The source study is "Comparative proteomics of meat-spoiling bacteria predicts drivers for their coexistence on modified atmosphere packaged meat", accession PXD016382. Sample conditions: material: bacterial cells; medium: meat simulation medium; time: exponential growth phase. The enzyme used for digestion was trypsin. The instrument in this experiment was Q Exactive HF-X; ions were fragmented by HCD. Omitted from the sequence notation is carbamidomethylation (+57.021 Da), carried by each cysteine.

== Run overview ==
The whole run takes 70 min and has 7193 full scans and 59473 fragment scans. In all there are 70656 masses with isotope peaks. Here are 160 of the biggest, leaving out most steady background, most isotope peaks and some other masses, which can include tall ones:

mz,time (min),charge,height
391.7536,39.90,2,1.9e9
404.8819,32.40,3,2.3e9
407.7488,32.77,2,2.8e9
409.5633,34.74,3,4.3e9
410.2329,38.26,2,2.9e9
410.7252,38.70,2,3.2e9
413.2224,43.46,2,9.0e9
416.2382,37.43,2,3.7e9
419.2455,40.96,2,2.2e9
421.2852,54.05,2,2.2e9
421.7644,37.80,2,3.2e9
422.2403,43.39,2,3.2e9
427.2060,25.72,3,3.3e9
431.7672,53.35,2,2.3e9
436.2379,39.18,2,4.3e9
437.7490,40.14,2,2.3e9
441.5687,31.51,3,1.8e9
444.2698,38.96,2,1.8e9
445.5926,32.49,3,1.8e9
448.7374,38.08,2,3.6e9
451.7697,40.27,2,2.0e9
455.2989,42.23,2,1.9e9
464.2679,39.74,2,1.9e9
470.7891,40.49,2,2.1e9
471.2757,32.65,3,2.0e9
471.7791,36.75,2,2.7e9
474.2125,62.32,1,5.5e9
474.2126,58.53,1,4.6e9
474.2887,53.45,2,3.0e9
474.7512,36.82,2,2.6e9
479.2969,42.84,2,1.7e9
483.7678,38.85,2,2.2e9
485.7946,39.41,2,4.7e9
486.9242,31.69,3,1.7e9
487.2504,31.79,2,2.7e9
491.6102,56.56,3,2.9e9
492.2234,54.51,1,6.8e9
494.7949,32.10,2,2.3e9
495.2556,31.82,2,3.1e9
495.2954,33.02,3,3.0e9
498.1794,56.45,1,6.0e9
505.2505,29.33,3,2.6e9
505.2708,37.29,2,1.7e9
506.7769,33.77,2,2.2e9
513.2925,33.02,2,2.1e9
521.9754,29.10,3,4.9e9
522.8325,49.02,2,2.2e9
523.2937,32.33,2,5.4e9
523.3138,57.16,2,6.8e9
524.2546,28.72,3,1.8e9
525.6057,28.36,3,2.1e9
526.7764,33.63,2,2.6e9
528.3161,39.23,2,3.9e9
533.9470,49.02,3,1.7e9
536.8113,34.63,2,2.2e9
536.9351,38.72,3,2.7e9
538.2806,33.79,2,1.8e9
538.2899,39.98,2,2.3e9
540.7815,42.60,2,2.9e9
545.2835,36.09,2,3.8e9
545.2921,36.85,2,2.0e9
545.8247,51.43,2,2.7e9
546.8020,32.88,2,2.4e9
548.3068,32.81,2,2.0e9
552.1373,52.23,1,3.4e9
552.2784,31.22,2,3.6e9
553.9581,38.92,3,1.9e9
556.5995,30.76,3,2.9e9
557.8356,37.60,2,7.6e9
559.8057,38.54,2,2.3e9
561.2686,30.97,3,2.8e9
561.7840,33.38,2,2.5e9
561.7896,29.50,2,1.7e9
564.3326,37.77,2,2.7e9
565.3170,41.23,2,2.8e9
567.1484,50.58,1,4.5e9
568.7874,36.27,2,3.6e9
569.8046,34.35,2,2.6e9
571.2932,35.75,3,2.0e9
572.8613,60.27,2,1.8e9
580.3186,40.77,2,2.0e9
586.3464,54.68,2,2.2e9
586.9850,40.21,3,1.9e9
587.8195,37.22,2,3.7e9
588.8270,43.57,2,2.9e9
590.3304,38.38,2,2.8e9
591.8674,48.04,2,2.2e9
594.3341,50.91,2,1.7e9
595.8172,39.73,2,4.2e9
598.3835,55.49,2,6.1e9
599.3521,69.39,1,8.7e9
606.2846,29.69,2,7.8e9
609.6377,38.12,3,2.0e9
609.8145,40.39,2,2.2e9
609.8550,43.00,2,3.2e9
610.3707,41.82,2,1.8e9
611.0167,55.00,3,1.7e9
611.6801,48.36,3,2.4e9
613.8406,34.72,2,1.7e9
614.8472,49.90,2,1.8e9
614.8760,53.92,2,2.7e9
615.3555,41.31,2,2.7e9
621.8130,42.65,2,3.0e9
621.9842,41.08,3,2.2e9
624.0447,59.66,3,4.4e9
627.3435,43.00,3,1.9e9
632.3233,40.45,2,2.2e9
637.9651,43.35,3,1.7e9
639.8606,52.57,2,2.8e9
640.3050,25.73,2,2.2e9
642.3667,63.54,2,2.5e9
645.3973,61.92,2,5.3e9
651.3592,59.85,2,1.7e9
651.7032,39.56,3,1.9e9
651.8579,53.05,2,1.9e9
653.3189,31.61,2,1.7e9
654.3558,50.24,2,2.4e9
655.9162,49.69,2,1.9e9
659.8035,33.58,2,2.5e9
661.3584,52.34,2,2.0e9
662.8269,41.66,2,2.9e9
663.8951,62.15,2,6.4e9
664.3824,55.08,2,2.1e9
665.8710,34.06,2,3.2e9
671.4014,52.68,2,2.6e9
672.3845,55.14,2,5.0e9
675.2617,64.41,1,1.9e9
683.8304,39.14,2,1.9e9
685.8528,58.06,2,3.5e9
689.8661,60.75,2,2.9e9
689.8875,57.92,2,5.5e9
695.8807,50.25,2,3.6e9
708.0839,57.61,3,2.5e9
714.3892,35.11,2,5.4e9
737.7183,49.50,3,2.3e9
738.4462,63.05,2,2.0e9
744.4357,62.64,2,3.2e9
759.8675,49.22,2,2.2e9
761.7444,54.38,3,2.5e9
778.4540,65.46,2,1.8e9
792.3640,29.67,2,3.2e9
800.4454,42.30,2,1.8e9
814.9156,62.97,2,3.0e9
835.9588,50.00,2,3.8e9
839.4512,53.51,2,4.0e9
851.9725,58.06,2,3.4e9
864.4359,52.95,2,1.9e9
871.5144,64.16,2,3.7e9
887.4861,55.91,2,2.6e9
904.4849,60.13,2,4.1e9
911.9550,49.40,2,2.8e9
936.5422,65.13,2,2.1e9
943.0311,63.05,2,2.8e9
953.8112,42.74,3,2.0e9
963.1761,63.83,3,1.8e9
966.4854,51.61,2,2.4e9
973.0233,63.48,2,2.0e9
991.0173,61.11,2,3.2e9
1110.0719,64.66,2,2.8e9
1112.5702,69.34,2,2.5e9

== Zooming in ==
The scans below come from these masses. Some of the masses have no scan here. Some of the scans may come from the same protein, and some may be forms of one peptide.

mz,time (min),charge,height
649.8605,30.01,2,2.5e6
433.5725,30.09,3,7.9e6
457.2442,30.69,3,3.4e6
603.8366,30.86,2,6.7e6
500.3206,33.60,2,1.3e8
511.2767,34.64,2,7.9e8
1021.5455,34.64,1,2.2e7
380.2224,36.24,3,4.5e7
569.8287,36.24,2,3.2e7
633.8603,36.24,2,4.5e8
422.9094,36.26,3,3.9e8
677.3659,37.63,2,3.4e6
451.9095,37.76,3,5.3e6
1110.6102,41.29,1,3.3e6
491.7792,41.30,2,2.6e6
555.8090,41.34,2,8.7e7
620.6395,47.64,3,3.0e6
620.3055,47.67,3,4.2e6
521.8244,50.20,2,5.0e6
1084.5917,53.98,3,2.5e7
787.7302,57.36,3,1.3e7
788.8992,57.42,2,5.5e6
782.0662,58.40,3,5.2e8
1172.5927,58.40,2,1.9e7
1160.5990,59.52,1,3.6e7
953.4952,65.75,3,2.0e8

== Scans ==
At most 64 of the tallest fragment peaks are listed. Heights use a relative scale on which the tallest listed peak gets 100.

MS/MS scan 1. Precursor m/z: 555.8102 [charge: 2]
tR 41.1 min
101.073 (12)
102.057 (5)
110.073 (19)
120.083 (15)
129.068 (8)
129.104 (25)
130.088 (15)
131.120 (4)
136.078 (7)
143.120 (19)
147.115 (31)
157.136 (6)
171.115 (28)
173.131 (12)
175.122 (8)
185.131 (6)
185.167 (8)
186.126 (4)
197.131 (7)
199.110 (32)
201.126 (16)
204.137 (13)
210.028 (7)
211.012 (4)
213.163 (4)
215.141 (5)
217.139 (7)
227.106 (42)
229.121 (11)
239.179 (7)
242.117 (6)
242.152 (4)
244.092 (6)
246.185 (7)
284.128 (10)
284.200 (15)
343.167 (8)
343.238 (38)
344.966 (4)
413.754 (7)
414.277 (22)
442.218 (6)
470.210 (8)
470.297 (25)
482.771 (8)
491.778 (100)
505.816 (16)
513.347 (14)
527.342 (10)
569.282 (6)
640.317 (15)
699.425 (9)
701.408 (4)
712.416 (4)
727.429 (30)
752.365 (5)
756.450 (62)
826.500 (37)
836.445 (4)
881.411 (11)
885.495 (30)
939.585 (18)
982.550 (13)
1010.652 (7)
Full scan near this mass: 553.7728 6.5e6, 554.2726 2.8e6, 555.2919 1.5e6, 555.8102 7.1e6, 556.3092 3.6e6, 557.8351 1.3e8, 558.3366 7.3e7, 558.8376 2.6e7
Suggested sequence: GAPEGWVAPVK, probability 99%
Protein: Large ribosomal subunit protein uL16 (rplP, A0A2R7ZTQ1)
Interpreted peaks: 101.073 a2, 102.057 Imm-E, 129.068 b2, 129.104 y1-H2O, 130.088 y1-NH3, 147.115 y1, 246.185 y2, 284.128 internal-PEG, 343.238 y3, 414.277 y4, 470.210 internal-PEGW, 482.771 y9-H2O²⁺, 491.778 y9²⁺, 513.347 y5, 569.282 internal-PEGWV, 640.317 internal-PEGWVA, 699.425 y6, 756.450 y7, 885.495 y8, 982.550 y9

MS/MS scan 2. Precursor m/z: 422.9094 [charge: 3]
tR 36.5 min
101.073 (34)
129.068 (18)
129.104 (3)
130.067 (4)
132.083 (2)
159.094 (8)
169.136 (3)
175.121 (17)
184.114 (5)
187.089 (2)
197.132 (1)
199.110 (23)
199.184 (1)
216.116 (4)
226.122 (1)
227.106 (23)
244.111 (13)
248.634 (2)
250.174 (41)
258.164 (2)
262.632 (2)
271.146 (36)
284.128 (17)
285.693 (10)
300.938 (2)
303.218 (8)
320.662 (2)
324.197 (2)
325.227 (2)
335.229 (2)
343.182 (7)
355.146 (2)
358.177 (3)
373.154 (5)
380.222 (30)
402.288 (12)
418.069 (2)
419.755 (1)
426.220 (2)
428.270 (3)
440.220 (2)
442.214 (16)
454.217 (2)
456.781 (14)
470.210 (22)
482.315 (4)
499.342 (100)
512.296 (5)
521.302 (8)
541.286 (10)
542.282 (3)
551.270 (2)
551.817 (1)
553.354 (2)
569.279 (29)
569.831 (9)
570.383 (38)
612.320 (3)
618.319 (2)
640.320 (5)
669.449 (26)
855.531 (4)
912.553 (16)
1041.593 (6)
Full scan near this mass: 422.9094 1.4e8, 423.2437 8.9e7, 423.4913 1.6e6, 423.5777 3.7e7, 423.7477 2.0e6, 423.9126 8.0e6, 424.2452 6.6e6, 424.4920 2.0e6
Against scan 1, the neutral mass is about 156.10 Da heavier. Recurring here: that scan's b2. Moved by the same mass: that scan's y1 to 303.218 (y2 here), y2 to 402.288 (y3 here), y3 to 499.342 (y4 here), y4 to 570.383 (y5 here), y5 to 669.449 (y6 here).
Suggested sequence: GAPEGWVAPVKR, probability 99%
Protein: Large ribosomal subunit protein uL16 (rplP, A0A2R7ZTQ1)
Interpreted peaks: 101.073 a2, 129.068 b2, 159.094 Imm-W, 169.136 internal-PV-CO, 175.121 y1, 197.132 internal-PV, 199.110 internal-PE-CO, 216.116 internal-GW-CO, 226.122 b3, 227.106 internal-PE, 244.111 internal-GW, 250.174 y4²⁺, 284.128 internal-PEG, 285.693 y5²⁺, 303.218 y2, 325.227 internal-PVK, 335.229 y6²⁺, 343.182 internal-GWV, 355.146 internal-EGW-H2O, 373.154 internal-EGW, 380.222 y10³⁺, 402.288 y3, 419.755 y7-NH3²⁺, 428.270 y7²⁺, 456.781 y8²⁺, 470.210 internal-PEGW, 482.315 y4-NH3, 499.342 y4, 512.296 y9-H2O²⁺, 521.302 y9²⁺, 553.354 y5-NH3, 569.279 internal-PEGWV, 569.831 y10²⁺, 570.383 y5, 640.320 internal-PEGWVA, 669.449 y6, 855.531 y7, 912.553 y8, 1041.593 y9

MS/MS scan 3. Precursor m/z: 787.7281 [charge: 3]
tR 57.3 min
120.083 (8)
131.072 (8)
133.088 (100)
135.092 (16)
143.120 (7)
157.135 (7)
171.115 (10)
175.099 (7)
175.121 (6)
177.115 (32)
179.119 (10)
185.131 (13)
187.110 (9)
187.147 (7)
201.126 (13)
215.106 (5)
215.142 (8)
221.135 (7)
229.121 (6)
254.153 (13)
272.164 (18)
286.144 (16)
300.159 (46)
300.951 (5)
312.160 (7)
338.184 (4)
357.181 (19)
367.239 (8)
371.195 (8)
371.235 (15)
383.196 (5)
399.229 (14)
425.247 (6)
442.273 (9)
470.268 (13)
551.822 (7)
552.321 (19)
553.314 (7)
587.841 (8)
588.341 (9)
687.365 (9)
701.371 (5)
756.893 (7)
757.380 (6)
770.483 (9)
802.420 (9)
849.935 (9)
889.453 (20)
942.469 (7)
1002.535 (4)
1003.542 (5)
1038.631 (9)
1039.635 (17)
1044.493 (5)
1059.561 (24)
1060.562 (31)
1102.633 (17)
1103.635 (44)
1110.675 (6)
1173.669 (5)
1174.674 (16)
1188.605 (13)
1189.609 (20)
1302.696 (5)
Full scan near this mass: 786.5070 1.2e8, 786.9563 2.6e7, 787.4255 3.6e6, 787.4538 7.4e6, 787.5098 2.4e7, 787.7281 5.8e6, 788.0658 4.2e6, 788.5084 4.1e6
Suggested sequence: EVTFGEWGLQAVDSHW(+15.99)ITNR, probability 30%; anything else, probability 70%
Protein: Large ribosomal subunit protein uL16 (rplP, A0A2R7ZTQ1) (or a close relative), if the peptide is right
Interpreted peaks: 120.083 Imm-F, 175.121 y1, 201.126 a2, 229.121 b2, 312.160 b3-H2O, 687.365 y5-H2O, 756.893 y13²⁺, 849.935 y14²⁺, 1044.493 y8

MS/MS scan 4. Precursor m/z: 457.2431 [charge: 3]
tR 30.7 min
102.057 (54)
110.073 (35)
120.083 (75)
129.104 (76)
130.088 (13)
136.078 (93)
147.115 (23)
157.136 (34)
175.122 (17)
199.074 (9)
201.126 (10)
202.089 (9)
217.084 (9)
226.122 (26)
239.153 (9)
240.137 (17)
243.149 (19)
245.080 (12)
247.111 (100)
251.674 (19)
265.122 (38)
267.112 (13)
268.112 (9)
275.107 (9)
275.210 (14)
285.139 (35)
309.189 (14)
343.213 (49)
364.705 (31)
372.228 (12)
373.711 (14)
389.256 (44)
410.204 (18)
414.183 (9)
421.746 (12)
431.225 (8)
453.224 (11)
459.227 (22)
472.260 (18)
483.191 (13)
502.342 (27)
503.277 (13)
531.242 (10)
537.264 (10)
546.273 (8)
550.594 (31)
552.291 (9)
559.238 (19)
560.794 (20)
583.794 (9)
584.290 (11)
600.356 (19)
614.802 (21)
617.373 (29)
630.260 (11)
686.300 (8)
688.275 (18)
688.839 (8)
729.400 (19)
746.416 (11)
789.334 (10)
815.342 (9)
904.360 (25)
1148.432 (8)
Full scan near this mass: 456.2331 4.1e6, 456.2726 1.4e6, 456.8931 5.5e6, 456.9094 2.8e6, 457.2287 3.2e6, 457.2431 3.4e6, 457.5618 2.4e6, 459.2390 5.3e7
Suggested sequence: ALQKIESYM(+15.99)NR with an M+1 precursor, probability 30%; anything else, probability 70%
Protein: Uncharacterized protein (CKN69_07430, A0A2R7ZQK5), if the peptide is right
Interpreted peaks: 136.078 Imm-Y, 157.136 a2, 175.122 y1, 583.794 y9-H2O²⁺, 686.300 y5, 815.342 y6

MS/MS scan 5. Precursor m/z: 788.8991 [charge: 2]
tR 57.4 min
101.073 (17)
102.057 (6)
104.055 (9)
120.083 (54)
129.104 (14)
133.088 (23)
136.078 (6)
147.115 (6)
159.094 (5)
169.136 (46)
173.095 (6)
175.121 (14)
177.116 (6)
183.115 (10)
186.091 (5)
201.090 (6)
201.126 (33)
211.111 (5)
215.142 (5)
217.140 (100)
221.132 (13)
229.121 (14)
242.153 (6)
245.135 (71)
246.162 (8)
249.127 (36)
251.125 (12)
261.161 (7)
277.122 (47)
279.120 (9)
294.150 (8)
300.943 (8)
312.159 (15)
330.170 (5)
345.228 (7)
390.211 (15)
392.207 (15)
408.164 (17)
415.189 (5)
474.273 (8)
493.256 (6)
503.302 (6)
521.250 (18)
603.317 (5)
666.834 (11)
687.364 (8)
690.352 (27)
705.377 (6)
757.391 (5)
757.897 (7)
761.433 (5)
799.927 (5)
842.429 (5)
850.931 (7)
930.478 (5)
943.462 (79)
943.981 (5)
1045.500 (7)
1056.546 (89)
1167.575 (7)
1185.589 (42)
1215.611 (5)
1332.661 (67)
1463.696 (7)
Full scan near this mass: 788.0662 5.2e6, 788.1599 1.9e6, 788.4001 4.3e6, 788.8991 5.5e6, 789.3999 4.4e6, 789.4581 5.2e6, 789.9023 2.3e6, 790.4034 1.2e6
Suggested sequence: IMFEID(-18.01)GVSEEVAR, probability 85%; anything else, probability 15%
Protein: Large ribosomal subunit protein uL16 (rplP, A0A2R7ZTQ1)
Interpreted peaks: 102.057 Imm-E, 104.055 Imm-M, 120.083 Imm-F, 175.121 y1, 183.115 internal-ID(-18.01)-CO, 201.126 internal-EV-CO, 211.111 internal-ID(-18.01), 217.140 a2, 229.121 internal-EV, 245.135 b2, 246.162 y2, 249.127 internal-FE-CO, 251.125 internal-MF-CO, 277.122 internal-FE, 279.120 internal-MF, 345.228 y3, 392.207 b3, 408.164 internal-MFE, 474.273 y4, 493.256 a4, 521.250 b4, 603.317 y5, 666.834 y12²⁺, 690.352 y6, 943.462 y9, 1056.546 y10, 1167.575 y11-H2O, 1185.589 y11, 1332.661 y12, 1463.696 y13

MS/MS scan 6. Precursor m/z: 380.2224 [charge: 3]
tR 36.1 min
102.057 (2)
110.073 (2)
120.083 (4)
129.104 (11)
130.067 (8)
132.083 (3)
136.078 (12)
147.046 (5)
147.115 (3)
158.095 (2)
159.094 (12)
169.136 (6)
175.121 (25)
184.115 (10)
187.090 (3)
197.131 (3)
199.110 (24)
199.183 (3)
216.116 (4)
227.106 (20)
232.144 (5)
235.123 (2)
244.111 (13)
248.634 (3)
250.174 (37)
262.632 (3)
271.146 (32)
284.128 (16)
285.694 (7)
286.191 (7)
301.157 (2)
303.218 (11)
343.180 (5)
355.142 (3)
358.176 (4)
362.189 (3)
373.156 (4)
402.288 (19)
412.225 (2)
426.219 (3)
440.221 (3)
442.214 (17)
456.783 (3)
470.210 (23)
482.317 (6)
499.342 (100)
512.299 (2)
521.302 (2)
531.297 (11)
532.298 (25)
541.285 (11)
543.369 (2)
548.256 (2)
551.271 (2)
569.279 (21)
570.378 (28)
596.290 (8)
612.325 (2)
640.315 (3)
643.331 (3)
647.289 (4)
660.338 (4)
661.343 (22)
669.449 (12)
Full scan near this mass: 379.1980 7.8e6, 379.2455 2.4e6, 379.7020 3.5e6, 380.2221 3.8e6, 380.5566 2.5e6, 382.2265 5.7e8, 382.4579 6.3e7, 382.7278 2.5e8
Compared with scan 2, the neutral mass is about 128.06 Da lighter. The two peak together, so the shorter may have broken off the longer in the ion source. Recurring here: that scan's y3, y4, y4²⁺, y5, y5²⁺, y6, y8²⁺ and y9²⁺.
Suggested sequence: PEGWVAPVKR, probability 99%
Protein: Large ribosomal subunit protein uL16 (rplP, A0A2R7ZTQ1)
Interpreted peaks: 102.057 Imm-E, 158.095 y1-NH3, 159.094 Imm-W, 169.136 internal-PV-CO, 175.121 y1, 197.131 internal-PV, 199.110 a2, 216.116 internal-GW-CO, 227.106 b2, 244.111 internal-GW, 250.174 y4²⁺, 284.128 b3, 285.694 y5²⁺, 286.191 y2-NH3, 303.218 y2, 343.180 internal-GWV, 355.142 internal-EGW-H2O, 373.156 internal-EGW, 402.288 y3, 442.214 a4, 456.783 y8²⁺, 470.210 b4, 482.317 y4-NH3, 499.342 y4, 512.299 y9-H2O²⁺, 521.302 y9²⁺, 541.285 a5, 551.271 b5-H2O, 569.279 b5, 570.378 y5, 612.325 a6, 640.315 b6, 669.449 y6

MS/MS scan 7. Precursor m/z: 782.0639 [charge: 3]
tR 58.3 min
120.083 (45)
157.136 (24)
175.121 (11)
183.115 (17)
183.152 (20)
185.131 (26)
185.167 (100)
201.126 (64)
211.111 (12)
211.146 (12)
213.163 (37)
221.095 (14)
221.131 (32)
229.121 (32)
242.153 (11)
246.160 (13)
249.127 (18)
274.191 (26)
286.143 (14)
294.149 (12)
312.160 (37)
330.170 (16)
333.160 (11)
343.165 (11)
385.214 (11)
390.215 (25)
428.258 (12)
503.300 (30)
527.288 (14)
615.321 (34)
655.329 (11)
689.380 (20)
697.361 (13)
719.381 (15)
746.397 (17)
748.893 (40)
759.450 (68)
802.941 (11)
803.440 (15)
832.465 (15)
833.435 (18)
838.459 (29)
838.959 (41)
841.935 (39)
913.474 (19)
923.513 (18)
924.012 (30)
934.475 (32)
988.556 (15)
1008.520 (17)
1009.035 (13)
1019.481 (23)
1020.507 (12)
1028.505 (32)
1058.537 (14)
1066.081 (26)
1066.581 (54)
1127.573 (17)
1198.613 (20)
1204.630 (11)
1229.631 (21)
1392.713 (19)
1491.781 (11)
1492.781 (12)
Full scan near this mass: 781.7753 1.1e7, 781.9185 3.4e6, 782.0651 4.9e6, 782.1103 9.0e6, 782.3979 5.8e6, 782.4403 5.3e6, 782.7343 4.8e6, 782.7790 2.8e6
Suggested sequence: EVTFGQWGLQAVDSHWITNR, probability 99%
Protein: Large ribosomal subunit protein uL16 (rplP, A0A2R7ZTQ1)
Interpreted peaks: 120.083 Imm-F, 175.121 y1, 201.126 a2, 211.111 b2-H2O, 229.121 b2, 286.143 internal-AVD, 312.160 b3-H2O, 330.170 b3, 333.160 internal-FGQ, 390.215 y3, 503.300 y4, 655.329 y11-NH3²⁺, 689.380 y5, 748.893 y13²⁺, 841.935 y14²⁺, 913.474 y7, 934.475 y16²⁺, 1028.505 y8, 1058.537 y18²⁺, 1127.573 y9, 1198.613 y10
Another precursor seems to contribute: VLNGLGIAIVSTSEGVITDKEAR, charge 3, m/z 781.45; its peaks: 213.163 b2, 246.160 y2, 719.381 y6, 832.465 y7, 988.556 y9, 1204.630 y11, 1392.713 y13, 1491.781 y14

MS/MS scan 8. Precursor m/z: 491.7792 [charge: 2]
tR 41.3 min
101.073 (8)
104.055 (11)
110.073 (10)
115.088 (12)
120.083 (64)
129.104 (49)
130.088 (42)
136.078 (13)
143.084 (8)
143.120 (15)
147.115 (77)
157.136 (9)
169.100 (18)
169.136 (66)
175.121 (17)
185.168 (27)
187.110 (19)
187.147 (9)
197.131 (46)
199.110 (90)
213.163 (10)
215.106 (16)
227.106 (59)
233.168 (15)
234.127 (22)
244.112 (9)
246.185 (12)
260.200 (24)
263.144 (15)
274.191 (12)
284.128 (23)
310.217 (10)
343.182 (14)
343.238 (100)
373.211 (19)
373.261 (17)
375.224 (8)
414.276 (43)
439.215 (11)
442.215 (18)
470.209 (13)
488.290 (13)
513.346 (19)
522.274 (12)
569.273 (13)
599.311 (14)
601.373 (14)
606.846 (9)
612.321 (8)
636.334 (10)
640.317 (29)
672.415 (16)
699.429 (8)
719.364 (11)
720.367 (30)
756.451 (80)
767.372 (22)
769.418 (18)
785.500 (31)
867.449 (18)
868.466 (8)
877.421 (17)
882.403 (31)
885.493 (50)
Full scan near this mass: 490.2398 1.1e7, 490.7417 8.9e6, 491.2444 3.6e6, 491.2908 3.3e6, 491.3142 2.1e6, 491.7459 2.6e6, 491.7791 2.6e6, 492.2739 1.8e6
Compared with scan 1, this peptide measures about 128.06 Da lighter. Shared peaks include that scan's y1, y2, y3, y4, y5, y6, y7 and y8.
Suggested sequence: PEGWVAPVK, probability 99%
Protein: Large ribosomal subunit protein uL16 (rplP, A0A2R7ZTQ1)
Interpreted peaks: 129.104 y1-H2O, 130.088 y1-NH3, 147.115 y1, 169.100 internal-AP, 169.136 internal-PV-CO, 197.131 internal-PV, 199.110 a2, 227.106 b2, 244.112 internal-GW, 246.185 y2, 284.128 b3, 343.182 internal-GWV, 343.238 y3, 414.276 y4, 442.215 a4, 470.209 b4, 513.346 y5, 612.321 a6, 640.317 b6, 699.429 y6, 719.364 b7-H2O, 756.451 y7, 868.466 y8-NH3, 885.493 y8

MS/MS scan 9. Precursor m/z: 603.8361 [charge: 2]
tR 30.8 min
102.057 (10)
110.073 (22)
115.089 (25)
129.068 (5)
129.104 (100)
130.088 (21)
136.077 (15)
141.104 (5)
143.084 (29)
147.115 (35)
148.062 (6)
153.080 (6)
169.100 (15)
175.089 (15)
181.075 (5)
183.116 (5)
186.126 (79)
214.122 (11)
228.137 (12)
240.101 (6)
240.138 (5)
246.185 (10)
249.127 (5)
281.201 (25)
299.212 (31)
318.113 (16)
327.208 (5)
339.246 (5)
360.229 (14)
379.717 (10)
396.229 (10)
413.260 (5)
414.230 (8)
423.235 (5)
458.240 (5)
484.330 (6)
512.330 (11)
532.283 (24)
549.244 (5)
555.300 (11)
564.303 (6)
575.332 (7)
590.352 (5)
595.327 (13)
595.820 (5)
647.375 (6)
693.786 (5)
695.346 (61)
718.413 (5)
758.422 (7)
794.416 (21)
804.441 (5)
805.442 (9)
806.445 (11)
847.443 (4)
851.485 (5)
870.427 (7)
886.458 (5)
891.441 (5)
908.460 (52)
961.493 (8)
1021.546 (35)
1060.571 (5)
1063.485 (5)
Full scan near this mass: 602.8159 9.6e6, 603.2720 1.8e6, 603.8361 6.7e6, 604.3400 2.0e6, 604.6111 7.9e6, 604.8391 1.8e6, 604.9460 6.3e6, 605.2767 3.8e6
Suggested sequence: GKINVYGDNVK, probability 99%
Protein: Uncharacterized protein (CKN69_07430, A0A2R7ZQK5)
Interpreted peaks: 129.104 y1-H2O, 130.088 y1-NH3, 136.077 Imm-Y, 147.115 y1, 169.100 b2-NH3, 186.126 b2, 214.122 internal-NV, 228.137 internal-IN, 246.185 y2, 281.201 b3-H2O, 299.212 b3, 327.208 internal-INV, 360.229 y3, 396.229 b4-NH3, 413.260 b4, 484.330 a5, 512.330 b5, 532.283 y5, 595.327 precursor-NH3²⁺, 695.346 y6, 794.416 y7, 847.443 b8, 891.441 y8-NH3, 908.460 y8, 961.493 b9, 1021.546 y9

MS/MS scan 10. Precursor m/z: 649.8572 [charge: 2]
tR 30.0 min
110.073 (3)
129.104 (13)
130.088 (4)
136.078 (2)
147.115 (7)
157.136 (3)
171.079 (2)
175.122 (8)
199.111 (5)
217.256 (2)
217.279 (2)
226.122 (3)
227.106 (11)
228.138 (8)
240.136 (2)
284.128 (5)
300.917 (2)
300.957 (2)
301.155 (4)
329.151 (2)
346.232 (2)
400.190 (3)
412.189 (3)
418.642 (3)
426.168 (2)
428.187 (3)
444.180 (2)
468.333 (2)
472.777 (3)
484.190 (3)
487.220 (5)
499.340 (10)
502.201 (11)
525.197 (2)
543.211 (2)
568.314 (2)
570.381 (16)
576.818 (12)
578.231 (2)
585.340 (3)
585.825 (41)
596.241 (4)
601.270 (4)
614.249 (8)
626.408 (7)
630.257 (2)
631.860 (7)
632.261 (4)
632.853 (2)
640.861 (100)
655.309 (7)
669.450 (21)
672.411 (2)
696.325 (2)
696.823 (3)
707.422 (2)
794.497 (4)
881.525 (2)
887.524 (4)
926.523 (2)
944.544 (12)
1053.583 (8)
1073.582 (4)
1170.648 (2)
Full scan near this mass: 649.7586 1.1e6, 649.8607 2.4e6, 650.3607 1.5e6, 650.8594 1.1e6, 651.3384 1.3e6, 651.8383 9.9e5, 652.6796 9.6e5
Compared with scan 2, the neutral mass is about 31.99 Da heavier. The peaks in common include scan 2's b3, y1, y4, y5 and y6. Moved by the same mass, divided by the ion's charge: scan 2's y7 to 887.524, y8 to 944.544, y8²⁺ to 472.777, y9 to 1073.582, y10²⁺ to 585.825.
Suggested sequence: GAPEGW(+31.99)VAPVKR, probability 90%
Protein: Large ribosomal subunit protein uL16 (rplP, A0A2R7ZTQ1)
Interpreted peaks: 175.122 y1, 226.122 b3, 284.128 internal-PEG, 412.189 b5, 472.777 y8²⁺, 499.340 y4, 502.201 internal-PEGW(+31.99), 570.381 y5, 576.818 y10-H2O²⁺, 585.825 y10²⁺, 601.270 internal-PEGW(+31.99)V, 630.257 b6, 669.450 y6, 887.524 y7, 944.544 y8, 1073.582 y9, 1170.648 y10

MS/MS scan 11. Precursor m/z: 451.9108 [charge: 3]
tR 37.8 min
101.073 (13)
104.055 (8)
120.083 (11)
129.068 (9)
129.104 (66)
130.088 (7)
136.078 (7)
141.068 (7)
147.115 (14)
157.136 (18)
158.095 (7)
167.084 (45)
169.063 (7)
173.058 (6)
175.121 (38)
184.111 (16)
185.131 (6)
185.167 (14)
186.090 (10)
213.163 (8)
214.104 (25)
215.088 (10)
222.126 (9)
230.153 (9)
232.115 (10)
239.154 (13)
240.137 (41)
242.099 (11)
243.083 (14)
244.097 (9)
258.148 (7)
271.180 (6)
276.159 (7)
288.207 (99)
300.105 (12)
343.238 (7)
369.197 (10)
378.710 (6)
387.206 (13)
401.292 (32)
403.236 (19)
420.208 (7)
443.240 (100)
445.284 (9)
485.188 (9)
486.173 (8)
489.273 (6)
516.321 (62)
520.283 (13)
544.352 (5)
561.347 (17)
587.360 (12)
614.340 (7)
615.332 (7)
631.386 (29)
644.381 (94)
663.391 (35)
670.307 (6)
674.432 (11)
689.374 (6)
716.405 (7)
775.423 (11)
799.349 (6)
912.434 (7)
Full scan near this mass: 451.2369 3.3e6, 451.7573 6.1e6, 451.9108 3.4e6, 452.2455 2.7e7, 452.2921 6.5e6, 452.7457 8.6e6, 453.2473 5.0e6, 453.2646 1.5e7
Suggested sequence: ALQKIESYMNR with an M+1 precursor, probability 85%; anything else, probability 15%
Protein: Uncharacterized protein (CKN69_07430, A0A2R7ZQK5)
Interpreted peaks: 101.073 Imm-Q, 104.055 Imm-M, 136.078 Imm-Y, 157.136 a2, 158.095 y1-NH3, 175.121 y1, 185.131 b2, 420.208 y3, 670.307 y5, 799.349 y6, 912.434 y7

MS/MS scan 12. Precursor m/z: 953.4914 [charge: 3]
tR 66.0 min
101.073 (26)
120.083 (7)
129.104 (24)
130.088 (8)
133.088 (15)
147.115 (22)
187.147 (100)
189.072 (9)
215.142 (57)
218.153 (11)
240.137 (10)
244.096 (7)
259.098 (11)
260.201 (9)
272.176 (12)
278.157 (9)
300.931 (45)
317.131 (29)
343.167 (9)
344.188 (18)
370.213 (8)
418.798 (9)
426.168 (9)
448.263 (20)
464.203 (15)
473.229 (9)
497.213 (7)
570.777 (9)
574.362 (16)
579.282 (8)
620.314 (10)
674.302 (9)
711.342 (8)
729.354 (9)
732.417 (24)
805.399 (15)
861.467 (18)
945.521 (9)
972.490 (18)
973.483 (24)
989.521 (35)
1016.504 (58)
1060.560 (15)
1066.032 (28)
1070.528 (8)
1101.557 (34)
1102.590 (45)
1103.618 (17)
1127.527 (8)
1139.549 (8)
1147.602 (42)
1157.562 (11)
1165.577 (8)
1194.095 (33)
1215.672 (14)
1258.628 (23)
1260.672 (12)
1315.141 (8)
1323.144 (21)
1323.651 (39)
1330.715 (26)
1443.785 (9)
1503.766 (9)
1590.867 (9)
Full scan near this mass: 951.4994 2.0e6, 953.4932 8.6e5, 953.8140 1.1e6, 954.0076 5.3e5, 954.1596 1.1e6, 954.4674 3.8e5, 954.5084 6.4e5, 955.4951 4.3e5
Suggested sequence: EKLNGNDDALSVVDQLSDEEISNLLK, probability 90%
Protein: Uncharacterized protein (CKN69_07430, A0A2R7ZQK5)
Interpreted peaks: 101.073 Imm-Q, 129.104 y1-H2O, 130.088 y1-NH3, 147.115 y1, 187.147 y3²⁺, 240.137 b2-H2O, 260.201 y2, 343.167 internal-VDQ, 570.777 b11-NH3²⁺, 574.362 y5, 579.282 b11²⁺, 620.314 b12-NH3²⁺, 945.521 y8, 1060.560 y9, 1070.528 b10, 1139.549 b11-H2O, 1147.602 y10, 1157.562 b11, 1260.672 y11, 1503.766 y13
Another precursor seems to contribute: GMQFLDLIQEGNIGLMK, charge 2, m/z 954.01; its peaks: 189.072 b2, 278.157 y2, 317.131 b3, 448.263 y4, 464.203 b4, 732.417 y7, 805.399 b7, 989.521 y9, 1330.715 y12, 1590.867 y14

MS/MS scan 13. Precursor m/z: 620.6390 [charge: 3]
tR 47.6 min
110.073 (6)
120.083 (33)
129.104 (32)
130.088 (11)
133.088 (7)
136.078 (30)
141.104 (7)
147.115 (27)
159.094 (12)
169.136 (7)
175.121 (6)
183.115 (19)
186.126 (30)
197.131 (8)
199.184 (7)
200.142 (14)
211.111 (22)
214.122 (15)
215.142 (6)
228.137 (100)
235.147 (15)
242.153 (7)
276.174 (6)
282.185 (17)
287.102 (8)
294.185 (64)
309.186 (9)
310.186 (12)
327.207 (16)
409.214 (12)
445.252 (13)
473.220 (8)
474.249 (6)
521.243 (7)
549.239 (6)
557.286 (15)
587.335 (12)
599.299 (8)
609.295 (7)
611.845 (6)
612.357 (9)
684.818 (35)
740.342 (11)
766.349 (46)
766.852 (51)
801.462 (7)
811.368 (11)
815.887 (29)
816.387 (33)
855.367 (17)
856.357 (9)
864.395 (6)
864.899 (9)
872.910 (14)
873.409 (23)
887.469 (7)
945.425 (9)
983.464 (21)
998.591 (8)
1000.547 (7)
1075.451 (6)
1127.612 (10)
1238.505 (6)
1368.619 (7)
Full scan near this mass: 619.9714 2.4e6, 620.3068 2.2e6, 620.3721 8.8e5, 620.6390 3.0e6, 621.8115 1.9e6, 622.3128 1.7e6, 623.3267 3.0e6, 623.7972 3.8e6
Suggested sequence: INVYGDNVKDMAEDFK with an M+2 precursor, probability 99%
Protein: Uncharacterized protein (CKN69_07430, A0A2R7ZQK5)
Interpreted peaks: 120.083 Imm-F, 129.104 y1-H2O, 130.088 y1-NH3, 136.078 Imm-Y, 147.115 y1, 186.126 internal-NV-CO, 200.142 a2, 211.111 b2-NH3, 214.122 internal-NV, 228.137 b2, 276.174 y2-H2O, 287.102 internal-GDN, 294.185 y2, 327.207 b3, 409.214 y3, 609.295 y5, 684.818 y12²⁺, 740.342 y6, 766.349 y13²⁺, 766.852 y13²⁺ isotope, 815.887 y14²⁺, 816.387 y14²⁺ isotope, 855.367 y7, 864.395 y15-NH3²⁺, 864.899 y15-NH3²⁺ isotope, 872.910 y15²⁺, 873.409 y15²⁺ isotope, 983.464 y8, 1368.619 y12

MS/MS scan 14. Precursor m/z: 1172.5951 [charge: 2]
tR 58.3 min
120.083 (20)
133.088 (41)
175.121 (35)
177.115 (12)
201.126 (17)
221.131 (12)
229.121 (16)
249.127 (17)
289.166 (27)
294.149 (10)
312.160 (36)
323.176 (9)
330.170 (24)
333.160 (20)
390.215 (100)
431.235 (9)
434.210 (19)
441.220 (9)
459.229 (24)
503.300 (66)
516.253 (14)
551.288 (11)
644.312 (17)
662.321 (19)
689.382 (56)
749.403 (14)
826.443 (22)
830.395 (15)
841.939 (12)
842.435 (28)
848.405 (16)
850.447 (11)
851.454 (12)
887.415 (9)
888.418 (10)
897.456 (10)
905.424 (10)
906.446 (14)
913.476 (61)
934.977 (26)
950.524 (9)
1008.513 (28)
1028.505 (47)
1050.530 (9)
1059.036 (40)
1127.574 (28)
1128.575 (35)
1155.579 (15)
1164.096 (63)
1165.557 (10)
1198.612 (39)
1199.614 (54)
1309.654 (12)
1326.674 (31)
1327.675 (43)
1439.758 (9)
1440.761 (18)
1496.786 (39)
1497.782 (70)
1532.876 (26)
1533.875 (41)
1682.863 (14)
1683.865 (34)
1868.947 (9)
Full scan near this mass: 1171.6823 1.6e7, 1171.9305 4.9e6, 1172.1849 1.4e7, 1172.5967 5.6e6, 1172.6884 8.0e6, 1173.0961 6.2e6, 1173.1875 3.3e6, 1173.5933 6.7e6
The same neutral mass as scan 7, at another charge and at about the same time. Shared peaks include scan 7's y3, y4, y5, y7, y8, y9, y10 and y14²⁺.
Suggested sequence: EVTFGQWGLQAVDSHWITNR, probability 99%
Protein: Large ribosomal subunit protein uL16 (rplP, A0A2R7ZTQ1)
Interpreted peaks: 120.083 Imm-F, 175.121 y1, 201.126 a2, 221.131 internal-TF-CO, 229.121 b2, 249.127 internal-TF, 289.166 y2, 312.160 b3-H2O, 330.170 b3, 333.160 internal-FGQ, 390.215 y3, 434.210 internal-TFGQ, 459.229 b4-H2O, 503.300 y4, 516.253 b5-H2O, 644.312 b6-H2O, 662.321 b6, 689.382 y5, 826.443 y6, 830.395 b7-H2O, 841.939 y14²⁺, 848.405 b7, 887.415 b8-H2O, 897.456 y15-NH3²⁺, 905.424 b8, 913.476 y7, 1028.505 y8, 1127.574 y9, 1128.575 y9 isotope, 1198.612 y10, 1199.614 y10 isotope, 1309.654 y11-NH3, 1326.674 y11, 1327.675 y11 isotope, 1439.758 y12, 1496.786 y13, 1682.863 y14

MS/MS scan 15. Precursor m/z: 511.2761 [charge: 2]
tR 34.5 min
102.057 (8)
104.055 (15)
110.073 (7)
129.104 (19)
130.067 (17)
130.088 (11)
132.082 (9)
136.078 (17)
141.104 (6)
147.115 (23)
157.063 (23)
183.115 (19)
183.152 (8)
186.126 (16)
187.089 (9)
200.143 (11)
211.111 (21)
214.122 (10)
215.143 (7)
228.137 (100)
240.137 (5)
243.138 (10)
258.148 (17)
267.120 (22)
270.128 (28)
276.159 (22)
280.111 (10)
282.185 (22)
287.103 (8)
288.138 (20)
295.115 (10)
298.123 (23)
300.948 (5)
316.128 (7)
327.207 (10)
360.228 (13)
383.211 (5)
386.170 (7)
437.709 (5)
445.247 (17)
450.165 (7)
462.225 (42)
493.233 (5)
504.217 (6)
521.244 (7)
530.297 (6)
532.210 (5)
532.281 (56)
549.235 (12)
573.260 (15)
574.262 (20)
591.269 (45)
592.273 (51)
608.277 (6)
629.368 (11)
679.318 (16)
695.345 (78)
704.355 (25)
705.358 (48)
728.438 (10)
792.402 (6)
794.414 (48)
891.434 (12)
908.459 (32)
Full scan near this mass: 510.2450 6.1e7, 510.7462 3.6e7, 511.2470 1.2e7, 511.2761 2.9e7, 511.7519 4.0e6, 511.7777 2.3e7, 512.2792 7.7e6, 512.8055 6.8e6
Relative to scan 9, this peptide measures about 185.12 Da lighter. Recurring here: that scan's y1, y3, y5, y6, y7 and y8. Shifted by that mass: scan 9's b4 to 228.137 (b2 here), b5 to 327.207 (b3 here).
Suggested sequence: INVYGDNVK, probability 99%
Protein: Uncharacterized protein (CKN69_07430, A0A2R7ZQK5)
Interpreted peaks: 129.104 y1-H2O, 130.088 y1-NH3, 136.078 Imm-Y, 147.115 y1, 200.143 a2, 211.111 b2-NH3, 228.137 b2, 287.103 internal-GDN, 327.207 b3, 360.228 y3, 386.170 internal-GDNV, 450.165 internal-YGDN, 532.281 y5, 695.345 y6, 794.414 y7, 891.434 y8-NH3, 908.459 y8

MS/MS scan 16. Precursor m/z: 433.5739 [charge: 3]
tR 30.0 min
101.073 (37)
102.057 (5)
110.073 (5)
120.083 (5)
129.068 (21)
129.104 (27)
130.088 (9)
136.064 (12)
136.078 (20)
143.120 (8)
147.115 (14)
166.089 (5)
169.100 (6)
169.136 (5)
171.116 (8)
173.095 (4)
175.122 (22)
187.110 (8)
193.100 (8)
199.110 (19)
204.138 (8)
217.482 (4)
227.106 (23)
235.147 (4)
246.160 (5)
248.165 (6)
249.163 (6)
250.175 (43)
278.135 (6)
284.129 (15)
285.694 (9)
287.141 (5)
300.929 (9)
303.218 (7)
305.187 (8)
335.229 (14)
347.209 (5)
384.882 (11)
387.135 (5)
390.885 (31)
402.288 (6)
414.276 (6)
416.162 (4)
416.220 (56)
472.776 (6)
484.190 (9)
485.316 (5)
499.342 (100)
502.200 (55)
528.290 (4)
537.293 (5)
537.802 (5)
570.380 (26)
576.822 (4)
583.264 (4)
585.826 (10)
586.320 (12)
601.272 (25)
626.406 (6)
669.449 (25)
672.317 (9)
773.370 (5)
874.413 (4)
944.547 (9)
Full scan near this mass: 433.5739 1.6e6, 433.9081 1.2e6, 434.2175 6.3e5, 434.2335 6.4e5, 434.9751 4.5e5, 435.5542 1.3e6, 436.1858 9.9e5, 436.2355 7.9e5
Same neutral mass as scan 10, in a different charge state and at about the same time. Recurring here: that scan's y1, y4, y5, y6, y8, y8²⁺ and y10²⁺.
Suggested sequence: GAPEGW(+31.99)VAPVKR, probability 90%
Protein: Large ribosomal subunit protein uL16 (rplP, A0A2R7ZTQ1)
Interpreted peaks: 101.073 a2, 102.057 Imm-E, 129.068 b2, 143.120 internal-VA-CO, 169.100 internal-AP, 171.116 internal-VA, 175.122 y1, 199.110 internal-PE-CO, 227.106 internal-PE, 250.175 y4²⁺, 284.129 internal-PEG, 285.694 y5²⁺, 303.218 y2, 335.229 y6²⁺, 390.885 y10³⁺, 402.288 y3, 472.776 y8²⁺, 499.342 y4, 502.200 internal-PEGW(+31.99), 528.290 y9-H2O²⁺, 570.380 y5, 576.822 y10-H2O²⁺, 585.826 y10²⁺, 601.272 internal-PEGW(+31.99)V, 669.449 y6, 944.547 y8

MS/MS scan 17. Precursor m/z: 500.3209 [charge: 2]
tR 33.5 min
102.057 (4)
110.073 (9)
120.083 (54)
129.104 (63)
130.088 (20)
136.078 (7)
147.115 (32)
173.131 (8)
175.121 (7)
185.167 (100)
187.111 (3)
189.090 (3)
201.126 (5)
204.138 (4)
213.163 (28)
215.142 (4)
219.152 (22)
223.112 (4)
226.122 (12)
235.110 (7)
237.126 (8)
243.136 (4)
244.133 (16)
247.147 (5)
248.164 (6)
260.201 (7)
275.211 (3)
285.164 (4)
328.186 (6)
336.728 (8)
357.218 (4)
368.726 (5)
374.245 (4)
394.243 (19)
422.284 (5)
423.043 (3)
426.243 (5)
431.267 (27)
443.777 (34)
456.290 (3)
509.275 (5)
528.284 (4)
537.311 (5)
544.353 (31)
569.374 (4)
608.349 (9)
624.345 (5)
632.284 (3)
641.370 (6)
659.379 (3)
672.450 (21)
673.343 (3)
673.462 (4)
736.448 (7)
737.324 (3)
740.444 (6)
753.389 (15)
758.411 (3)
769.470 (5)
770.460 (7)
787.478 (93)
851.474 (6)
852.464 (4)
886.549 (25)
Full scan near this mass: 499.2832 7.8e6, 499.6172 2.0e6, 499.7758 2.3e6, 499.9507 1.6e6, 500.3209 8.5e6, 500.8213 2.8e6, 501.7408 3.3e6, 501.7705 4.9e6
Suggested sequence: IVDKIGNLK, probability 99%
Protein: Uncharacterized protein (CKN69_07430, A0A2R7ZQK5)
Interpreted peaks: 129.104 y1-H2O, 130.088 y1-NH3, 147.115 y1, 185.167 a2, 213.163 b2, 244.133 internal-DK, 260.201 y2, 336.728 y6²⁺, 357.218 y3-NH3, 374.245 y3, 394.243 y7²⁺, 431.267 y4, 443.777 y8²⁺, 456.290 b4, 544.353 y5, 569.374 b5, 672.450 y6, 740.444 b7, 769.470 y7-H2O, 787.478 y7, 886.549 y8

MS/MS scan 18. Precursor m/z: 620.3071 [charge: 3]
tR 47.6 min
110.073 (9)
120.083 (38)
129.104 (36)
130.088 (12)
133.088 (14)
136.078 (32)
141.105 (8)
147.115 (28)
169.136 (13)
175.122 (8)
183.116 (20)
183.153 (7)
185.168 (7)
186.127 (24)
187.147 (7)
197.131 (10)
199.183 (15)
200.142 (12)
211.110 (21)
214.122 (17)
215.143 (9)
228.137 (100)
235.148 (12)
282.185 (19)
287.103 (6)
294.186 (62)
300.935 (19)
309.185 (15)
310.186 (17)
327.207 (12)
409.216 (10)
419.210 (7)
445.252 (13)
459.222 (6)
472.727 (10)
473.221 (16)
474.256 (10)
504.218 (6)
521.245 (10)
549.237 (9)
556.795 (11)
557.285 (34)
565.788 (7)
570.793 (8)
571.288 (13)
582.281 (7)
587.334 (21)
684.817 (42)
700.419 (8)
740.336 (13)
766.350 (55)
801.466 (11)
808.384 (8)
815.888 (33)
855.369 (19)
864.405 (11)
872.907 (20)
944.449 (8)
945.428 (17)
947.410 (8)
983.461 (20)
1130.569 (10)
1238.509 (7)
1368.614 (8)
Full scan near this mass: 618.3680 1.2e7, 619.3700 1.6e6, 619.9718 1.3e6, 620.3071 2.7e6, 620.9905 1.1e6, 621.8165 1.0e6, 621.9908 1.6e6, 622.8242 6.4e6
Suggested sequence: INVYGDNVKDMAEDFK with an M+1 precursor, probability 99%
Protein: Uncharacterized protein (CKN69_07430, A0A2R7ZQK5)
Interpreted peaks: 120.083 Imm-F, 129.104 y1-H2O, 130.088 y1-NH3, 136.078 Imm-Y, 147.115 y1, 186.127 internal-NV-CO, 200.142 a2, 211.110 b2-NH3, 214.122 internal-NV, 228.137 b2, 287.103 internal-GDN, 294.186 y2, 327.207 b3, 409.216 y3, 684.817 y12²⁺, 740.336 y6, 766.350 y13²⁺, 815.888 y14²⁺, 855.369 y7, 872.907 y15²⁺, 983.461 y8, 1368.614 y12

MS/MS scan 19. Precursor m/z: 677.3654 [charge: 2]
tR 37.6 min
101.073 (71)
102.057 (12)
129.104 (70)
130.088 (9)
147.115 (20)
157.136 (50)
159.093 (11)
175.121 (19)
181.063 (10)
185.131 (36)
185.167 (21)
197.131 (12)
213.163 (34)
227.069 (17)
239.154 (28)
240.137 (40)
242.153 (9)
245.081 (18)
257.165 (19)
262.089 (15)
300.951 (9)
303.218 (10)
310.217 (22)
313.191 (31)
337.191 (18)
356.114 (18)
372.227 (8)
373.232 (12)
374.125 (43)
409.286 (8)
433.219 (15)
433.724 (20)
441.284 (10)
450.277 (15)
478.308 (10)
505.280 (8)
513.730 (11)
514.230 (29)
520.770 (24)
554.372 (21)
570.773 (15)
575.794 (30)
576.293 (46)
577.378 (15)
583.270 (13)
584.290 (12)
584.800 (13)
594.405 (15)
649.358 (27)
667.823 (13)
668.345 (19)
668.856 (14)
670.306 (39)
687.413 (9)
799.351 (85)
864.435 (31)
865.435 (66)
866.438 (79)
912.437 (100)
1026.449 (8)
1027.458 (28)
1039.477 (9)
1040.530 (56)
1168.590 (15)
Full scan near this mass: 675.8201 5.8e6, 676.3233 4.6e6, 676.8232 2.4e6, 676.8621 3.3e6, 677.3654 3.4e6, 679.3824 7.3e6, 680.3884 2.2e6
Suggested sequence: ALQKIESYMNR with an M+1 precursor, probability 99%
Protein: Uncharacterized protein (CKN69_07430, A0A2R7ZQK5)
Interpreted peaks: 101.073 Imm-Q, 102.057 Imm-E, 157.136 a2, 175.121 y1, 185.131 b2, 313.191 b3, 441.284 b4, 520.770 y8²⁺, 554.372 b5, 575.794 y9-H2O²⁺, 576.293 y9-H2O²⁺ isotope, 583.270 y4, 584.800 y9²⁺, 668.345 precursor-NH3²⁺, 670.306 y5, 799.351 y6, 912.437 y7, 1040.530 y8, 1168.590 y9

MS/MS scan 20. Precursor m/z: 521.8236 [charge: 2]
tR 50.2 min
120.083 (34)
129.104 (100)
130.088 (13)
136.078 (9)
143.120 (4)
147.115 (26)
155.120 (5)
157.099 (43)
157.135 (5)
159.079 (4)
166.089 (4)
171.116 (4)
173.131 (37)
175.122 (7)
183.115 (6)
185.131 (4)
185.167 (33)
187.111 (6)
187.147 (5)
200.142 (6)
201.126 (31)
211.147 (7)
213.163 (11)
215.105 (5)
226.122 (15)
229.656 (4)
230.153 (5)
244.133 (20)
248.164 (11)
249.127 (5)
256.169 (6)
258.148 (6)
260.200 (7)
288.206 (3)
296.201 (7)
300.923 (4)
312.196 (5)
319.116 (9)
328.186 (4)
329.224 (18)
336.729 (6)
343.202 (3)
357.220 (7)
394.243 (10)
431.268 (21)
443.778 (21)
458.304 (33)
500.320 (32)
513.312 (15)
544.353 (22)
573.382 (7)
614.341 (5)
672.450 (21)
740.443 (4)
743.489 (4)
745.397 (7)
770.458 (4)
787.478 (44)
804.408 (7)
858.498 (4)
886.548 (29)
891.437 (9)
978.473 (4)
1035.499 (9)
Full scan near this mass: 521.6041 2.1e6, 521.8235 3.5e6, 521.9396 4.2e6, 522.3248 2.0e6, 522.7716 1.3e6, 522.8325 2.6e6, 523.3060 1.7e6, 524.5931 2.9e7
Against scan 17, this peptide measures about 43.01 Da heavier. Shared peaks include that scan's y4, y5, y6, y6²⁺, y7, y7²⁺, y8 and y8²⁺. Moved by the same mass: that scan's b2 to 256.169.
Suggested sequence: (+43.01)-IVDKIGNLK, probability 90%
Protein: Uncharacterized protein (CKN69_07430, A0A2R7ZQK5)
Interpreted peaks: 129.104 a1, 130.088 y1-NH3, 143.120 internal-IG-CO, 147.115 y1, 157.099 b1, 171.116 internal-IG, 187.111 internal-VD-CO, 215.105 internal-VD, 244.133 internal-DK, 256.169 b2, 260.200 y2, 336.729 y6²⁺, 343.202 a3, 357.220 y3-NH3, 394.243 y7²⁺, 431.268 y4, 443.778 y8²⁺, 513.312 precursor-NH3²⁺, 544.353 y5, 672.450 y6, 770.458 y7-NH3, 787.478 y7, 886.548 y8

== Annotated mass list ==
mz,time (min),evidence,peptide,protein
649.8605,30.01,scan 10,GAPEGW(+31.99)VAPVKR,rplP
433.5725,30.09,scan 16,GAPEGW(+31.99)VAPVKR,rplP
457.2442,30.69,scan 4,ALQKIESYM(+15.99)NR with an M+1 precursor (only a guess),"Uncharacterized protein (A0A2R7ZQK5), if the peptide is right"
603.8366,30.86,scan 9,GKINVYGDNVK,Uncharacterized protein (A0A2R7ZQK5)
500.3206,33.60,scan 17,IVDKIGNLK,Uncharacterized protein (A0A2R7ZQK5)
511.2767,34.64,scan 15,INVYGDNVK,Uncharacterized protein (A0A2R7ZQK5)
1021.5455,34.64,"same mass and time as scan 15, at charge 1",INVYGDNVK,Uncharacterized protein (A0A2R7ZQK5)
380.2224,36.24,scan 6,PEGWVAPVKR,rplP
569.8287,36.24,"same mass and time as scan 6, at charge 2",PEGWVAPVKR,rplP
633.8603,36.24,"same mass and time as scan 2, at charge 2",GAPEGWVAPVKR,rplP
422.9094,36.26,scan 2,GAPEGWVAPVKR,rplP
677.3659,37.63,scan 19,ALQKIESYMNR with an M+1 precursor,Uncharacterized protein (A0A2R7ZQK5)
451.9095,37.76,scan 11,ALQKIESYMNR with an M+1 precursor,Uncharacterized protein (A0A2R7ZQK5)
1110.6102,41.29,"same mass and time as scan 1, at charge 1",GAPEGWVAPVK,rplP
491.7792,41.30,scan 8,PEGWVAPVK,rplP
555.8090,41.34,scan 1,GAPEGWVAPVK,rplP
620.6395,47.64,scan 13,INVYGDNVKDMAEDFK with an M+2 precursor,Uncharacterized protein (A0A2R7ZQK5)
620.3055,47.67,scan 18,INVYGDNVKDMAEDFK with an M+1 precursor,Uncharacterized protein (A0A2R7ZQK5)
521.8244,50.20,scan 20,(+43.01)-IVDKIGNLK,Uncharacterized protein (A0A2R7ZQK5)
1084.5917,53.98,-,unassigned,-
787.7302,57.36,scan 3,EVTFGEWGLQAVDSHW(+15.99)ITNR (only a guess),"rplP (or a close relative), if the peptide is right"
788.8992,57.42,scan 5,IMFEID(-18.01)GVSEEVAR,rplP
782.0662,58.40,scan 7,EVTFGQWGLQAVDSHWITNR,rplP
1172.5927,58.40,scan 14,EVTFGQWGLQAVDSHWITNR,rplP
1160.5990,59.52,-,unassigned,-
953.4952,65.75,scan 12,EKLNGNDDALSVVDQLSDEEISNLLK,Uncharacterized protein (A0A2R7ZQK5)

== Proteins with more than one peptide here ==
- Scans 1, 2, 5, 6, 7, 8, 10, 14 and 16: 6 peptides of Large ribosomal subunit protein uL16 (rplP, A0A2R7ZTQ1). These scans cover residues 26-45, 88-99 and 102-115 of its 144 residues. Scan 3 may belong here too.
- Scans 9, 11, 12, 13, 15, 17, 18, 19 and 20: 6 peptides of Uncharacterized protein (CKN69_07430, A0A2R7ZQK5). These scans cover residues 29-39 and 48-100 of its 116 residues. Scan 4 may belong here too.